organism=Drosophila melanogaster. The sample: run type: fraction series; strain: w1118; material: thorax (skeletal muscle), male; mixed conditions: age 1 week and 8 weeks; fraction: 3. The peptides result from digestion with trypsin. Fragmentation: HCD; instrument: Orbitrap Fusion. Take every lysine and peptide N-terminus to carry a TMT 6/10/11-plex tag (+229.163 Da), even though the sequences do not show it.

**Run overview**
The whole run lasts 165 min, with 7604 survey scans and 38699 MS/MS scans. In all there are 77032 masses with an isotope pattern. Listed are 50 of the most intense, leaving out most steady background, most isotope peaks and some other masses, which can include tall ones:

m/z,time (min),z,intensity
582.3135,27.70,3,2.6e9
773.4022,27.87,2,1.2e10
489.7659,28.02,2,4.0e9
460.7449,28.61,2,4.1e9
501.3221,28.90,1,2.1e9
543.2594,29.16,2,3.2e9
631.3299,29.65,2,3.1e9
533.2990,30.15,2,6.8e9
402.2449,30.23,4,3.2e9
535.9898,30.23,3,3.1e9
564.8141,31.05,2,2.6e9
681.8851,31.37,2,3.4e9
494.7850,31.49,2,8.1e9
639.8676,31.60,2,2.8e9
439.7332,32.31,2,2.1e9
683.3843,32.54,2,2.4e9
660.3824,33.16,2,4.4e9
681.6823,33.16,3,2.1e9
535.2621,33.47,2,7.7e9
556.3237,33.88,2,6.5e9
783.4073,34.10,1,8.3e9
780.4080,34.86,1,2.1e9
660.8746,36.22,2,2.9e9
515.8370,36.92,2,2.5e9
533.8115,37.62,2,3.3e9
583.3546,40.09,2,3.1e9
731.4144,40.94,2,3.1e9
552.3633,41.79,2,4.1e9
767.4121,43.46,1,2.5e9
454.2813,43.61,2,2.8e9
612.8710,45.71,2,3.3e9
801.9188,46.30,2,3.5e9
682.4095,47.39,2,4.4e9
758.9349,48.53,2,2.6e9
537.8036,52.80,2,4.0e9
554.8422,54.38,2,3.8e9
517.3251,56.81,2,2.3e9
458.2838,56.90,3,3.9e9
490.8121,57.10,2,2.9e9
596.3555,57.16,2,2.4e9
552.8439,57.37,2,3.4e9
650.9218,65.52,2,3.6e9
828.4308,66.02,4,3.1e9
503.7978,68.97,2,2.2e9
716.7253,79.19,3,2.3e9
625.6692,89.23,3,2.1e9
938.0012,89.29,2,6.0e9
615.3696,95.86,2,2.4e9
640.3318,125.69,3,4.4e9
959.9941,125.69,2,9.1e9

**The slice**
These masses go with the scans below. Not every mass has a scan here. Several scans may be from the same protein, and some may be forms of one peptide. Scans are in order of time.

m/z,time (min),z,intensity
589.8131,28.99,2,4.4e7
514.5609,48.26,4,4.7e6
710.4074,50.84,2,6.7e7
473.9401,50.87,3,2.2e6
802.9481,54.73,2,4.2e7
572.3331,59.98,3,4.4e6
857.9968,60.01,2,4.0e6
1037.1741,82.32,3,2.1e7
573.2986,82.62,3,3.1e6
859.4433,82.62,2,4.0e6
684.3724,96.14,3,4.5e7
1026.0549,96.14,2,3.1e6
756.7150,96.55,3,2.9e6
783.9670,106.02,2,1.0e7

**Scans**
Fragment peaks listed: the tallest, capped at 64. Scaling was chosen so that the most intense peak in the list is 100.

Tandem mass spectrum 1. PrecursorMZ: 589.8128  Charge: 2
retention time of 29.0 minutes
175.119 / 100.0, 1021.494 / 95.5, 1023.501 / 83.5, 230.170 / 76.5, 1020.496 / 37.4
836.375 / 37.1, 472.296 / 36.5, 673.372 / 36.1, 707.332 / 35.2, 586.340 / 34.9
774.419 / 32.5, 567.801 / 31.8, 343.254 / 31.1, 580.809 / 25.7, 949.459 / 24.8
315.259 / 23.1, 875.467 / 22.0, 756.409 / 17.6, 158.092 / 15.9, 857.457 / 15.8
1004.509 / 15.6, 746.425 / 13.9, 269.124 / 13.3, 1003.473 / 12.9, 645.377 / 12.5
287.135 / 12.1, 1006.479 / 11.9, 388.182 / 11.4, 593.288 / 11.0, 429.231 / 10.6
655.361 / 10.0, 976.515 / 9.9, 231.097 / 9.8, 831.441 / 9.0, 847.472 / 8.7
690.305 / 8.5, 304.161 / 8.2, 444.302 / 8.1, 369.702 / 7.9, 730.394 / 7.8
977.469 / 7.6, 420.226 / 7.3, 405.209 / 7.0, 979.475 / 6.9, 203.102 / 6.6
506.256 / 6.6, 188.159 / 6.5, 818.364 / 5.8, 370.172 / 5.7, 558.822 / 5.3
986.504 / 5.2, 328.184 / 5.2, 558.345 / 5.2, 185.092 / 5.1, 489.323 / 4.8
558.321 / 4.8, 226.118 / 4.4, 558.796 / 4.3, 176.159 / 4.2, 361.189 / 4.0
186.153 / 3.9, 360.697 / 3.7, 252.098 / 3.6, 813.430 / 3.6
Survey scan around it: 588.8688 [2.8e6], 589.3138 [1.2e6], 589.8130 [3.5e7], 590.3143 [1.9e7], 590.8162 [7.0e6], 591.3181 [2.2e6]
Annotation: [(175.119, "y1 +R"), (304.161, "y2 +E"), (405.209, "y3 +T"), (506.256, "y4 +T"), (593.288, "y5 +S"), (707.332, "y6 +N"), (836.375, "y7 +E"), (343.254, "b1 +L"), (472.296, "b2 +E"), (586.340, "b3 +N"), (673.372, "b4 +S"), (774.419, "b5 +T"), (875.467, "b6 +T"), (1004.509, "b7 +E"), (158.092, "y1-NH3"), (287.135, "y2-NH3"), (388.182, "y3-NH3"), (690.305, "y6-NH3"), (818.364, "y7-H2O"), (655.361, "b4-H2O"), (756.409, "b5-H2O"), (857.457, "b6-H2O"), (986.504, "b7-H2O"), (315.259, "a1"), (444.302, "a2"), (558.345, "a3"), (645.377, "a4"), (746.425, "a5"), (847.472, "a6"), (976.515, "a7"), (580.809, "precursor-H2O^2"), (185.092, "int TT-H2O"), (203.102, "int TT"), (231.097, "int TE"), (230.170, "whole tag")]
Suggested sequence: LENSTTER [0.99]
Protein: Eukaryotic translation initiation factor 4G1, isoform B (eIF4G1, A8DZ29)

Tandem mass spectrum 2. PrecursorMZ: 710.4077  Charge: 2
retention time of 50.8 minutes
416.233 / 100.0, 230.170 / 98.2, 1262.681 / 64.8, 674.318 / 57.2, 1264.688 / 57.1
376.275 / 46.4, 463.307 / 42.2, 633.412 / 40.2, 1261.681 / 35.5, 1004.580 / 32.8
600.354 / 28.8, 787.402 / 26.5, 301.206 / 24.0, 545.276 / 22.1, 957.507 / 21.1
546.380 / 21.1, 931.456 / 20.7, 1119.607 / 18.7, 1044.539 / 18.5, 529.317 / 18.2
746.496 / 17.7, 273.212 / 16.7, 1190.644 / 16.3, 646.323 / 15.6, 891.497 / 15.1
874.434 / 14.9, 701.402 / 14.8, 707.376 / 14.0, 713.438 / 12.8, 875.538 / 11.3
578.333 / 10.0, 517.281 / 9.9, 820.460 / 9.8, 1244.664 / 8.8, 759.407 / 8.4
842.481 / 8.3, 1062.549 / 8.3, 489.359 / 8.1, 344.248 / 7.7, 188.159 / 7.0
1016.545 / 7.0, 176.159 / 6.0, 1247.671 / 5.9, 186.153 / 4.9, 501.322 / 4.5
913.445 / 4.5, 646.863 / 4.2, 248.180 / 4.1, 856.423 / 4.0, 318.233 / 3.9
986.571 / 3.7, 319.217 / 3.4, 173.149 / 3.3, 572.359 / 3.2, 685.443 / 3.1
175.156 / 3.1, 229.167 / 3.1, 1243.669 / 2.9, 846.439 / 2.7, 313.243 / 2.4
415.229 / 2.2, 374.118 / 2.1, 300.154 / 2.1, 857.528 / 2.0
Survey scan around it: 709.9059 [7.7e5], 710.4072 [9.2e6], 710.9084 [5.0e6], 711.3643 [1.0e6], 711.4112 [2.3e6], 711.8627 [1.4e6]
Annotation: [(376.275, "y1 +K"), (463.307, "y2 +S"), (578.333, "y3 +D"), (707.376, "y4 +E"), (820.460, "y5 +I"), (891.497, "y6 +A"), (1004.580, "y7 +I"), (1119.607, "y8 +D"), (301.206, "b1 +A"), (416.233, "b2 +D"), (529.317, "b3 +I"), (600.354, "b4 +A"), (713.438, "b5 +I"), (842.481, "b6 +E"), (957.507, "b7 +D"), (1044.539, "b8 +S"), (986.571, "y7-H2O"), (273.212, "a1"), (501.322, "a3"), (572.359, "a4"), (685.443, "a5"), (1016.545, "a8"), (701.402, "precursor-H2O^2"), (300.154, "int DIA"), (230.170, "whole tag")]
Suggested sequence: ADIAIEDSK [0.99]
Protein: Zinc transporter ZIP11 (Zip48C, Q8SWW2)

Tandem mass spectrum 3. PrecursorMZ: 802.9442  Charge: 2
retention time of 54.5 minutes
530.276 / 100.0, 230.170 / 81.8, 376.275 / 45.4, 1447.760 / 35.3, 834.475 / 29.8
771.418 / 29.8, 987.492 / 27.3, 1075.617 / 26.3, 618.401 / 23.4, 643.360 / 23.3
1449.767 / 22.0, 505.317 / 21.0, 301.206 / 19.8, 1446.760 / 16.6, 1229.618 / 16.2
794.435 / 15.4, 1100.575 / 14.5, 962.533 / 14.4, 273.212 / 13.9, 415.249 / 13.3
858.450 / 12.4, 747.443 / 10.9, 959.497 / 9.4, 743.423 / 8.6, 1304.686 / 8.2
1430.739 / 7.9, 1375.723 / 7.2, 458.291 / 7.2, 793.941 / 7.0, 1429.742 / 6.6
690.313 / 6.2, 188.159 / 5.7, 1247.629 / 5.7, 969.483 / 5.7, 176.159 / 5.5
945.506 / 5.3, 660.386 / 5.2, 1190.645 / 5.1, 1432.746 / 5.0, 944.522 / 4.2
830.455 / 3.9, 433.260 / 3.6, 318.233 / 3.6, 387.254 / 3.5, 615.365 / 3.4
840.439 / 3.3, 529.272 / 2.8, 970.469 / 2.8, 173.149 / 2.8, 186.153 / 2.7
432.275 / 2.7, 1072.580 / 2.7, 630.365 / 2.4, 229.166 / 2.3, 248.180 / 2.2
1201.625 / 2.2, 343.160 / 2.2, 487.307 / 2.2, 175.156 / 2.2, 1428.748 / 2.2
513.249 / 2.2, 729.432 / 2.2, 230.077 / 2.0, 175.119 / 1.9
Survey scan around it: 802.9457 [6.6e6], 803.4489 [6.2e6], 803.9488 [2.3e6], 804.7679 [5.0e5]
Annotation: [(376.275, "y1 +K"), (505.317, "y2 +E"), (618.401, "y3 +L"), (747.443, "y4 +E"), (834.475, "y5 +S"), (962.533, "y6 +Q"), (1075.617, "y7 +L"), (1190.645, "y8 +D"), (1304.686, "y9 +N"), (301.206, "b1 +A"), (415.249, "b2 +N"), (530.276, "b3 +D"), (643.360, "b4 +L"), (771.418, "b5 +Q"), (858.450, "b6 +S"), (987.492, "b7 +E"), (1100.575, "b8 +L"), (1229.618, "b9 +E"), (487.307, "y2-H2O"), (729.432, "y4-H2O"), (944.522, "y6-H2O"), (945.506, "y6-NH3"), (513.249, "b3-NH3"), (840.439, "b6-H2O"), (969.483, "b7-H2O"), (970.469, "b7-NH3"), (273.212, "a1"), (387.254, "a2"), (615.365, "a4"), (743.423, "a5"), (830.455, "a6"), (959.497, "a7"), (1072.580, "a8"), (1201.625, "a9"), (793.941, "precursor-H2O^2"), (794.435, "precursor-NH3^2"), (230.077, "int ND"), (343.160, "int NDL"), (230.170, "whole tag")]
Suggested sequence: ANDLQSELEK [0.99]
Protein: Neprilysin-like 18 (Nepl18, Q9VAS2)

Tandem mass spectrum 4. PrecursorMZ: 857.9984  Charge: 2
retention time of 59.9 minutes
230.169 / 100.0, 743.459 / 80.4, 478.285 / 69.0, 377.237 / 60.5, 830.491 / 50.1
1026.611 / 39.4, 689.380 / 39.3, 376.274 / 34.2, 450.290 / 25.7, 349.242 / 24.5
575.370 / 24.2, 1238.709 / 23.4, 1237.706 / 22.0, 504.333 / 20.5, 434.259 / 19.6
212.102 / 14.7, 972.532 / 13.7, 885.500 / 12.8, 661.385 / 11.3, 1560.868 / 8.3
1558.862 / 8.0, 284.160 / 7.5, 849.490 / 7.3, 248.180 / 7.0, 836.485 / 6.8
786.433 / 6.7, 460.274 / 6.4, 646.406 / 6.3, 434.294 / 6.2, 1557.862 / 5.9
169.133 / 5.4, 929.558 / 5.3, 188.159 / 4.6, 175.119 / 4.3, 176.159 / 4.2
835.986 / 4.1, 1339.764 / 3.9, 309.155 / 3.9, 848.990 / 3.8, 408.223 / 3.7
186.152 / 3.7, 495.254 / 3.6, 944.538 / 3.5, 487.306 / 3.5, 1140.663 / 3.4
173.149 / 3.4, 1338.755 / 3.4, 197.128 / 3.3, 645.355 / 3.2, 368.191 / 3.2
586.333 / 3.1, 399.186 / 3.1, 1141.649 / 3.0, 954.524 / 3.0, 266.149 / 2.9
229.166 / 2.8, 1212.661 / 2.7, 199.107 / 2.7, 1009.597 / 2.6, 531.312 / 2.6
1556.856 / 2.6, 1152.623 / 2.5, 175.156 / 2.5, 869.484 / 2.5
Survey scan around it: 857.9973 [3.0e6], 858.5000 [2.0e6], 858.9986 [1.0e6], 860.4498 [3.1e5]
Annotation: [(376.274, "y1 +K"), (504.333, "y2 +Q"), (575.370, "y3 +A"), (646.406, "y4 +A"), (743.459, "y5 +P"), (830.491, "y6 +S"), (929.558, "y7 +V"), (1026.611, "y8 +P"), (1140.663, "y9 +N"), (1237.706, "y10 +P"), (1338.755, "y11 +T"), (377.237, "b1 +F"), (478.285, "b2 +T"), (689.380, "b4 +PN"), (786.433, "b5 +P"), (885.500, "b6 +V"), (972.532, "b7 +S"), (487.306, "y2-NH3"), (460.274, "b2-H2O"), (954.524, "b7-H2O"), (349.242, "a1"), (450.290, "a2"), (661.385, "a4"), (944.538, "a7"), (848.990, "precursor-H2O^2"), (849.490, "precursor-NH3^2"), (169.133, "int PV-CO"), (197.128, "int PV"), (199.107, "int TP"), (212.102, "int PN"), (266.149, "int PVS-H2O"), (284.160, "int PVS"), (309.155, "int PNP"), (368.191, "int PAAQ"), (408.223, "int PNPV"), (495.254, "int PNPVS"), (230.169, "whole tag"), (1238.709, "y10 M+1"), (1339.764, "y11 M+1")]
Suggested sequence: FTPNPVSPAAQK [0.99]
Protein: IP21477p (CG14696-RA, B8A3X7)

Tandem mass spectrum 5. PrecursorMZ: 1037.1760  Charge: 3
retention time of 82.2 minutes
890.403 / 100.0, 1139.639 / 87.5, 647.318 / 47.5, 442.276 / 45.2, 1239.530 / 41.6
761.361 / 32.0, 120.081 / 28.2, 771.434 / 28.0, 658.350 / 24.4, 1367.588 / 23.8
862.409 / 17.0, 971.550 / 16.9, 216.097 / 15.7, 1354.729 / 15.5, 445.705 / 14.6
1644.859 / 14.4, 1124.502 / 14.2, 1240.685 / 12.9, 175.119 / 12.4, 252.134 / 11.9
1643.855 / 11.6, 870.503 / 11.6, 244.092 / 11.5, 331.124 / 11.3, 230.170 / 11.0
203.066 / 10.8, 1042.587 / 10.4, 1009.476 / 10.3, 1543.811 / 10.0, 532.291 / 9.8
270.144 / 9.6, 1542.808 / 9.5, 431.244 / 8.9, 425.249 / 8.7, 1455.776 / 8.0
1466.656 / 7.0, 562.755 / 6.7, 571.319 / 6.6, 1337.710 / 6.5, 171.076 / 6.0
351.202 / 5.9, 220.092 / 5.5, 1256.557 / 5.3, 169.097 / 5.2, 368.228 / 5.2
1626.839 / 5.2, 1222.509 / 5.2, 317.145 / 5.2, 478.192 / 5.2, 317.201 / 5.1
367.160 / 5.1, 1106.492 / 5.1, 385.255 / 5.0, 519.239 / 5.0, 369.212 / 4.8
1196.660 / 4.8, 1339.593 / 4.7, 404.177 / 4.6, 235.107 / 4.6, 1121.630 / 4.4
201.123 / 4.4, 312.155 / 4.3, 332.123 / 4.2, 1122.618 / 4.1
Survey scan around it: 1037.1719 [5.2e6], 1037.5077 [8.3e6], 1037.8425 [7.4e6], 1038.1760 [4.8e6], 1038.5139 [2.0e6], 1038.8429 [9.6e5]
Annotation: [(175.119, "y1 +R"), (385.255, "y3 +PI"), (442.276, "y4 +G"), (571.319, "y5 +E"), (658.350, "y6 +S"), (771.434, "y7 +L"), (870.503, "y8 +V"), (971.550, "y9 +T"), (1042.587, "y10 +A"), (1139.639, "y11 +P"), (1240.685, "y12 +T"), (1354.729, "y13 +N"), (1455.776, "y14 +T"), (1542.808, "y15 +S"), (1643.855, "y16 +T"), (317.201, "b1 +S"), (431.244, "b2 +N"), (532.291, "b3 +T"), (647.318, "b4 +D"), (761.361, "b5 +N"), (890.403, "b6 +E"), (1124.502, "b8 +FS"), (1239.530, "b9 +D"), (1367.588, "b10 +Q"), (1466.656, "b11 +V"), (368.228, "y3-NH3"), (425.249, "y4-NH3"), (1121.630, "y11-H2O"), (1122.618, "y11-NH3"), (1337.710, "y13-NH3"), (1626.839, "y16-NH3"), (1106.492, "b8-H2O"), (1222.509, "b9-NH3"), (862.409, "a6"), (1339.593, "a10"), (169.097, "int PA"), (201.123, "int VT"), (203.066, "int SD"), (216.097, "int NT"), (235.107, "int FS"), (244.092, "int NE"), (252.134, "int TPA-H2O"), (270.144, "int TPA"), (317.145, "int TNT"), (331.124, "int NTD"), (369.212, "int PATV"), (404.177, "int TSTN"), (478.192, "int NEFS"), (120.081, "F immonium"), (230.170, "whole tag"), (1543.811, "y15 M+1"), (1644.859, "y16 M+1")]
Suggested sequence: SNTDNEFSDQVTSTNTPATVLSEGPIR [0.99]
Protein: Eukaryotic translation initiation factor 4G1, isoform B (eIF4G1, A8DZ29)

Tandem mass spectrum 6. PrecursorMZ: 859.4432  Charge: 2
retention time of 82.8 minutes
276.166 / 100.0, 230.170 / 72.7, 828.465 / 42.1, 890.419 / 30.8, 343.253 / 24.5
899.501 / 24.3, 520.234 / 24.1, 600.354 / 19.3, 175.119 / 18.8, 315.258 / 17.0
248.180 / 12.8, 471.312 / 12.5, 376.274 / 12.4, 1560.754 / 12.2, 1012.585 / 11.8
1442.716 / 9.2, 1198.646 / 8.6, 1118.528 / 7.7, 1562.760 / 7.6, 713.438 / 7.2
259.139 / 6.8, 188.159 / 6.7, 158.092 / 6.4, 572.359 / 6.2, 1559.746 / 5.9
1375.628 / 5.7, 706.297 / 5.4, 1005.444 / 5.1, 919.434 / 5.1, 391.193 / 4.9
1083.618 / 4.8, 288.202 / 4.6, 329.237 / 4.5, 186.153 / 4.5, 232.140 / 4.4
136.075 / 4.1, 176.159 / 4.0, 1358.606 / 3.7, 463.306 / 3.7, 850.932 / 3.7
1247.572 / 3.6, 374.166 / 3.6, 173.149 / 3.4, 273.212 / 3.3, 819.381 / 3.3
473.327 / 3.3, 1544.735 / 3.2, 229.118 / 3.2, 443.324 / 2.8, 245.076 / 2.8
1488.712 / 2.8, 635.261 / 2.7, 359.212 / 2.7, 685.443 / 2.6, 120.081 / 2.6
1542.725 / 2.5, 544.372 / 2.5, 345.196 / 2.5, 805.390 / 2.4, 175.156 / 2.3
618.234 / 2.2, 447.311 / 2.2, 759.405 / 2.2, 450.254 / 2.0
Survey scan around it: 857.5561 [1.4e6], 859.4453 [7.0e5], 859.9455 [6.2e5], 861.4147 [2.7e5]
Annotation: [(175.119, "y1 +R"), (276.166, "y2 +T"), (391.193, "y3 +D"), (520.234, "y4 +E"), (635.261, "y5 +D"), (706.297, "y6 +A"), (819.381, "y7 +L"), (890.419, "y8 +A"), (1005.444, "y9 +D"), (1118.528, "y10 +L"), (1247.572, "y11 +E"), (1375.628, "y12 +Q"), (343.253, "b1 +L"), (471.312, "b2 +Q"), (600.354, "b3 +E"), (713.438, "b4 +L"), (828.465, "b5 +D"), (899.501, "b6 +A"), (1012.585, "b7 +L"), (1083.618, "b8 +A"), (1198.646, "b9 +D"), (1442.716, "b11 +ED"), (158.092, "y1-NH3"), (259.139, "y2-NH3"), (374.166, "y3-NH3"), (618.234, "y5-NH3"), (1358.606, "y12-NH3"), (315.258, "a1"), (572.359, "a3"), (685.443, "a4"), (850.932, "precursor-NH3^2"), (229.118, "int LD"), (245.076, "int DE"), (230.170, "whole tag")]
Suggested sequence: LQELDALADEDTR [0.99]
Protein: 4'-phosphopantetheine phosphatase (CG5828, Q8MRA2)

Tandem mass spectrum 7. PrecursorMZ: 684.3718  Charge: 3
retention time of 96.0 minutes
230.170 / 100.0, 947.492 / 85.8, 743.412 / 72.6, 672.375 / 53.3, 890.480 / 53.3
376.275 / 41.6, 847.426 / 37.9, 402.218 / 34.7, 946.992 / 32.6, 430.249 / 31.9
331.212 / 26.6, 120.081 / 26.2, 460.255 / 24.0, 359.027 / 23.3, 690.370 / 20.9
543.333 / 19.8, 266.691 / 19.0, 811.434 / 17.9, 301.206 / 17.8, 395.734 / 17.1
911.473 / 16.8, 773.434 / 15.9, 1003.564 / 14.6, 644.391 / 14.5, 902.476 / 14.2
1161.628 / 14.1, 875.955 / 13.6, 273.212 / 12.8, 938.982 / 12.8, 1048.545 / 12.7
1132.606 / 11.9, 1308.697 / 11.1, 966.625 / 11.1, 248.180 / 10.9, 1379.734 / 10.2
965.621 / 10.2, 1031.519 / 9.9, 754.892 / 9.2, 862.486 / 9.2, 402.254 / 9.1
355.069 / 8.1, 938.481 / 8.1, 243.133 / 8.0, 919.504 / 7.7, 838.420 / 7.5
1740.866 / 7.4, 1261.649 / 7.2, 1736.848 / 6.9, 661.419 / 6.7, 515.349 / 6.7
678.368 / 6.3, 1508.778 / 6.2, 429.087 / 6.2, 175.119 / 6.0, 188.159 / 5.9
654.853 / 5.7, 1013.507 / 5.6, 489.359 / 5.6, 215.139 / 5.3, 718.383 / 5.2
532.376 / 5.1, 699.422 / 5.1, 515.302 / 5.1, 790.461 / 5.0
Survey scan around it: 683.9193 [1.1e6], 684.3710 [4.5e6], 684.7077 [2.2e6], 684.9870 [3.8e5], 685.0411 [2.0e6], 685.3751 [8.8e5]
Annotation: [(376.275, "y1 +K"), (532.376, "y2 +R"), (266.691, "y2^2"), (661.419, "y3 +E"), (331.212, "y3^2"), (790.461, "y4 +E"), (395.734, "y4^2"), (919.504, "y5 +E"), (460.255, "y5^2"), (1048.545, "y6 +E"), (1161.628, "y7 +L"), (1308.697, "y8 +F"), (654.853, "y8^2"), (1379.734, "y9 +A"), (690.370, "y9^2"), (1508.778, "y10 +E"), (754.892, "y10^2"), (811.434, "y11^2 +L"), (875.955, "y12^2 +E"), (301.206, "b1 +A"), (430.249, "b2 +E"), (543.333, "b3 +L"), (672.375, "b4 +E"), (743.412, "b5 +A"), (890.480, "b6 +F"), (1003.564, "b7 +L"), (1132.606, "b8 +E"), (1261.649, "b9 +E"), (838.420, "b12^2 +EER"), (644.391, "y3-NH3"), (773.434, "y4-NH3"), (902.476, "y5-NH3"), (1031.519, "y6-NH3"), (273.212, "a1"), (402.254, "a2"), (862.486, "a6"), (678.368, "precursor-H2O^3"), (215.139, "int EL-CO"), (243.133, "int EL"), (120.081, "F immonium"), (230.170, "whole tag")]
Suggested sequence: AELEAFLEEEERK [0.99]
Protein: Eukaryotic translation initiation factor 4G1, isoform B (eIF4G1, A8DZ29)

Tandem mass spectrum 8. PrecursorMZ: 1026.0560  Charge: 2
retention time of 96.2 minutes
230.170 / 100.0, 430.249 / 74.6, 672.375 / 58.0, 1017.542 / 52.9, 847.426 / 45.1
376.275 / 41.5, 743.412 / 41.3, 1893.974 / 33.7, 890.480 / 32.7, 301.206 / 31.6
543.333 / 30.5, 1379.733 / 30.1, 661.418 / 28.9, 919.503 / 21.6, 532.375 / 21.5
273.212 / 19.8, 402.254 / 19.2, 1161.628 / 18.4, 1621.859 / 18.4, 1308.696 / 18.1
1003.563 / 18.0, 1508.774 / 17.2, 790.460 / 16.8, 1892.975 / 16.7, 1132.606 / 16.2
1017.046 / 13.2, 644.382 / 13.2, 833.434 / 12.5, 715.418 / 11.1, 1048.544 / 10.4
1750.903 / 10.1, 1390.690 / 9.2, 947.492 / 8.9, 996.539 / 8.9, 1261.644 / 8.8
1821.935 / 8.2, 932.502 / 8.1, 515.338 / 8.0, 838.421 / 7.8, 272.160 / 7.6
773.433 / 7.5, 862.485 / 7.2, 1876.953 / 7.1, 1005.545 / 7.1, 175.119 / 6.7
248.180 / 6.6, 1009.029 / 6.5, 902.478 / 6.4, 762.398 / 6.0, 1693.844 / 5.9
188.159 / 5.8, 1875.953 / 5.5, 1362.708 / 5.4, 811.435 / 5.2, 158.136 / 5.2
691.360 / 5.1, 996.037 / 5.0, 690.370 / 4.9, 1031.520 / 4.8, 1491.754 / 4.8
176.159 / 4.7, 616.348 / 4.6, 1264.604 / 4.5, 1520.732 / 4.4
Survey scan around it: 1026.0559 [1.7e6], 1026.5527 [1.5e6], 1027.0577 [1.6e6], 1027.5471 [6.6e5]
The same neutral mass as scan 7, in a different charge state and at about the same time. The peaks in common include that scan's y5, y6, y7, y8, y9, y9^2, y10 and y11^2.
Annotation: [(376.275, "y1 +K"), (532.375, "y2 +R"), (661.418, "y3 +E"), (790.460, "y4 +E"), (919.503, "y5 +E"), (1048.544, "y6 +E"), (1161.628, "y7 +L"), (1308.696, "y8 +F"), (1379.733, "y9 +A"), (690.370, "y9^2"), (1508.774, "y10 +E"), (1621.859, "y11 +L"), (811.435, "y11^2"), (1750.903, "y12 +E"), (301.206, "b1 +A"), (430.249, "b2 +E"), (543.333, "b3 +L"), (672.375, "b4 +E"), (743.412, "b5 +A"), (890.480, "b6 +F"), (1003.563, "b7 +L"), (1132.606, "b8 +E"), (1261.644, "b9 +E"), (1390.690, "b10 +E"), (838.421, "b12^2 +ER"), (773.433, "y4-NH3"), (902.478, "y5-NH3"), (1031.520, "y6-NH3"), (1362.708, "y9-NH3"), (1491.754, "y10-NH3"), (273.212, "a1"), (402.254, "a2"), (515.338, "a3"), (644.382, "a4"), (715.418, "a5"), (862.485, "a6"), (1017.046, "precursor-H2O^2"), (1017.542, "precursor-NH3^2"), (230.170, "whole tag")]
Suggested sequence: AELEAFLEEEERK [0.99]
Protein: Eukaryotic translation initiation factor 4G1, isoform B (eIF4G1, A8DZ29)

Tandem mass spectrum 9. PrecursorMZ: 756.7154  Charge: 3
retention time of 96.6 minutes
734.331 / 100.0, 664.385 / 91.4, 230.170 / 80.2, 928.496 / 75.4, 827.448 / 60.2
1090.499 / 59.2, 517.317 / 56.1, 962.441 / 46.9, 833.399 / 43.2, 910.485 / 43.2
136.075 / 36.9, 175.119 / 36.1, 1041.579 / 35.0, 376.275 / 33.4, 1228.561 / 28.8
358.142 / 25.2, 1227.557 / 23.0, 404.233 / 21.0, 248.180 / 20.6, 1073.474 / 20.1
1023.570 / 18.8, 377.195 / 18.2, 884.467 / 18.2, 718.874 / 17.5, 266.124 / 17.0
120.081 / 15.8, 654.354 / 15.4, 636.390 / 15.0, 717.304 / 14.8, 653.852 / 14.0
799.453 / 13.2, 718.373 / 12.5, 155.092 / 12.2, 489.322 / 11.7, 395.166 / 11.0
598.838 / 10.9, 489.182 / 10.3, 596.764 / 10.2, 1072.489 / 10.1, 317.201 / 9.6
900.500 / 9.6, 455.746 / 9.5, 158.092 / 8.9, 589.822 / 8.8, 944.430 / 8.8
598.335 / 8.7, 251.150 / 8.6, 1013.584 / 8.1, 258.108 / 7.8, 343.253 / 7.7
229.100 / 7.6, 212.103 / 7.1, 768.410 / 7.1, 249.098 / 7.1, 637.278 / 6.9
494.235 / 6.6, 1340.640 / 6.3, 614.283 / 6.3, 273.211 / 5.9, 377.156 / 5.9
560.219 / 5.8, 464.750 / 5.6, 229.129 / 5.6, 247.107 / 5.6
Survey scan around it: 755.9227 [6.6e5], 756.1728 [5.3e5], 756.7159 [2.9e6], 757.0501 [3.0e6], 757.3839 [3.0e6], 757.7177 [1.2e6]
Annotation: [(175.119, "y1 +R"), (377.195, "y3 +MA"), (637.278, "y5 +ME"), (734.331, "y6 +P"), (833.399, "y7 +V"), (962.441, "y8 +E"), (1090.499, "y9 +Q"), (1227.557, "y10 +H"), (614.283, "y10^2"), (1340.640, "y11 +L"), (317.201, "b1 +S"), (404.233, "b2 +S"), (517.317, "b3 +L"), (664.385, "b4 +F"), (827.448, "b5 +Y"), (928.496, "b6 +T"), (1041.579, "b7 +L"), (589.822, "b8^2 +H"), (653.852, "b9^2 +Q"), (718.373, "b10^2 +E"), (158.092, "y1-NH3"), (229.129, "y2-NH3"), (717.304, "y6-NH3"), (944.430, "y8-H2O"), (1072.489, "y9-H2O"), (1073.474, "y9-NH3"), (910.485, "b6-H2O"), (1023.570, "b7-H2O"), (489.322, "a3"), (636.390, "a4"), (799.453, "a5"), (900.500, "a6"), (1013.584, "a7"), (229.100, "int PM"), (251.150, "int LH"), (258.108, "int QE"), (266.124, "int HQ"), (358.142, "int PME"), (377.156, "int HQE-H2O"), (395.166, "int HQE"), (489.182, "int PMEM"), (494.235, "int HQEV"), (560.219, "int PMEMA"), (120.081, "F immonium"), (136.075, "Y immonium"), (230.170, "whole tag"), (654.354, "b9^2 M+1"), (718.874, "b10^2 M+1"), (1228.561, "y10 M+1")]
Suggested sequence: SSLFYTLHQEVPMEMAR [0.99]
Protein: SD17025p (Dmel\CG7632, Q9VP50)

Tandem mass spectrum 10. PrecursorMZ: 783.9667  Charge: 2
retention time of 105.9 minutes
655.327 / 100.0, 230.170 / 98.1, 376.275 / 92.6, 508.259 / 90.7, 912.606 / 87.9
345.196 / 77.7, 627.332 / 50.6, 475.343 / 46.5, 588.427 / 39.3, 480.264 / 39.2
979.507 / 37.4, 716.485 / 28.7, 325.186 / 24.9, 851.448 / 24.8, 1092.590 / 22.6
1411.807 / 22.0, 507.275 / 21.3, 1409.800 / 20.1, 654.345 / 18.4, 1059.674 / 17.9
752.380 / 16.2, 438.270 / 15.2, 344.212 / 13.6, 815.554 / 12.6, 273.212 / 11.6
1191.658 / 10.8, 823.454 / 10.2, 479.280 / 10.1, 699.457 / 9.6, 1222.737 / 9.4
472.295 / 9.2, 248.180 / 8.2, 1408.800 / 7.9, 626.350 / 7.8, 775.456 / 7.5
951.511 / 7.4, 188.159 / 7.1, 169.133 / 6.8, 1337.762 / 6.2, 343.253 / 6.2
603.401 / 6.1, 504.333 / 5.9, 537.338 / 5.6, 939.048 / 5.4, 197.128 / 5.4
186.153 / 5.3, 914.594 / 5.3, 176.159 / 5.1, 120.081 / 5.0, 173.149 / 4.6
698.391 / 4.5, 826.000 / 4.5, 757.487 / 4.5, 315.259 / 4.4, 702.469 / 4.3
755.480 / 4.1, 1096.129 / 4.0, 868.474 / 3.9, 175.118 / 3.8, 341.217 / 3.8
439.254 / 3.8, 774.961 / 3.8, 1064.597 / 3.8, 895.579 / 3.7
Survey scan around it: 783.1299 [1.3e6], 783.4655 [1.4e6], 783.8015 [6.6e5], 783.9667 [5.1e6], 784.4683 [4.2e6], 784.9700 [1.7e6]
Annotation: [(376.275, "y1 +K"), (475.343, "y2 +V"), (588.427, "y3 +L"), (716.485, "y4 +Q"), (815.554, "y5 +V"), (912.606, "y6 +P"), (1059.674, "y7 +F"), (1222.737, "y8 +Y"), (345.196, "b1 +D"), (508.259, "b2 +Y"), (655.327, "b3 +F"), (752.380, "b4 +P"), (851.448, "b5 +V"), (979.507, "b6 +Q"), (1092.590, "b7 +L"), (1191.658, "b8 +V"), (699.457, "y4-NH3"), (895.579, "y6-NH3"), (480.264, "a2"), (627.332, "a3"), (823.454, "a5"), (951.511, "a6"), (1064.597, "a7"), (774.961, "precursor-H2O^2"), (775.456, "precursor-NH3^2"), (169.133, "int PV-CO"), (197.128, "int PV"), (325.186, "int PVQ"), (341.217, "int VQL"), (438.270, "int PVQL"), (537.338, "int PVQLV"), (120.081, "F immonium"), (230.170, "whole tag")]
Suggested sequence: DYFPVQLVK [0.99]
Protein: Acyltransferase (Dmel\CG1941, Q7JYK2)

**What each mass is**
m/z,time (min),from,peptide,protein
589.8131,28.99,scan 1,LENSTTER,eIF4G1
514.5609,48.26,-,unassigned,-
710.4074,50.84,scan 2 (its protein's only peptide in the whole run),ADIAIEDSK,Zip48C (rests on one peptide)
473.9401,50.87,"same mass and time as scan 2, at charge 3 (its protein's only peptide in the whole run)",ADIAIEDSK,Zip48C (rests on one peptide)
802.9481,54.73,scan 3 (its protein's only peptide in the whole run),ANDLQSELEK,Nepl18 (rests on one peptide)
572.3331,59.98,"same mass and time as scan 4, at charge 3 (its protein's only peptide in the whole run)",FTPNPVSPAAQK,IP21477p (B8A3X7) (rests on one peptide)
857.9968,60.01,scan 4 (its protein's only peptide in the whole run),FTPNPVSPAAQK,IP21477p (B8A3X7) (rests on one peptide)
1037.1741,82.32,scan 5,SNTDNEFSDQVTSTNTPATVLSEGPIR,eIF4G1
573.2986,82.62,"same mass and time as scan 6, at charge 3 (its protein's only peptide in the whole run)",LQELDALADEDTR,4'-phosphopantetheine phosphatase (Q8MRA2) (rests on one peptide)
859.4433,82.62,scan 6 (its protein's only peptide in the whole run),LQELDALADEDTR,4'-phosphopantetheine phosphatase (Q8MRA2) (rests on one peptide)
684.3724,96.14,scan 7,AELEAFLEEEERK,eIF4G1
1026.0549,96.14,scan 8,AELEAFLEEEERK,eIF4G1
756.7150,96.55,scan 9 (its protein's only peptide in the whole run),SSLFYTLHQEVPMEMAR,SD17025p (Q9VP50) (rests on one peptide)
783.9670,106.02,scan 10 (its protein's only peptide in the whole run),DYFPVQLVK,Acyltransferase (Q7JYK2) (rests on one peptide)

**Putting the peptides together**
- Scans 1, 5, 7 and 8: 3 peptides of Eukaryotic translation initiation factor 4G1, isoform B (eIF4G1, A8DZ29). These scans cover residues 499-525, 737-744 and 1129-1141 of its 1919 residues.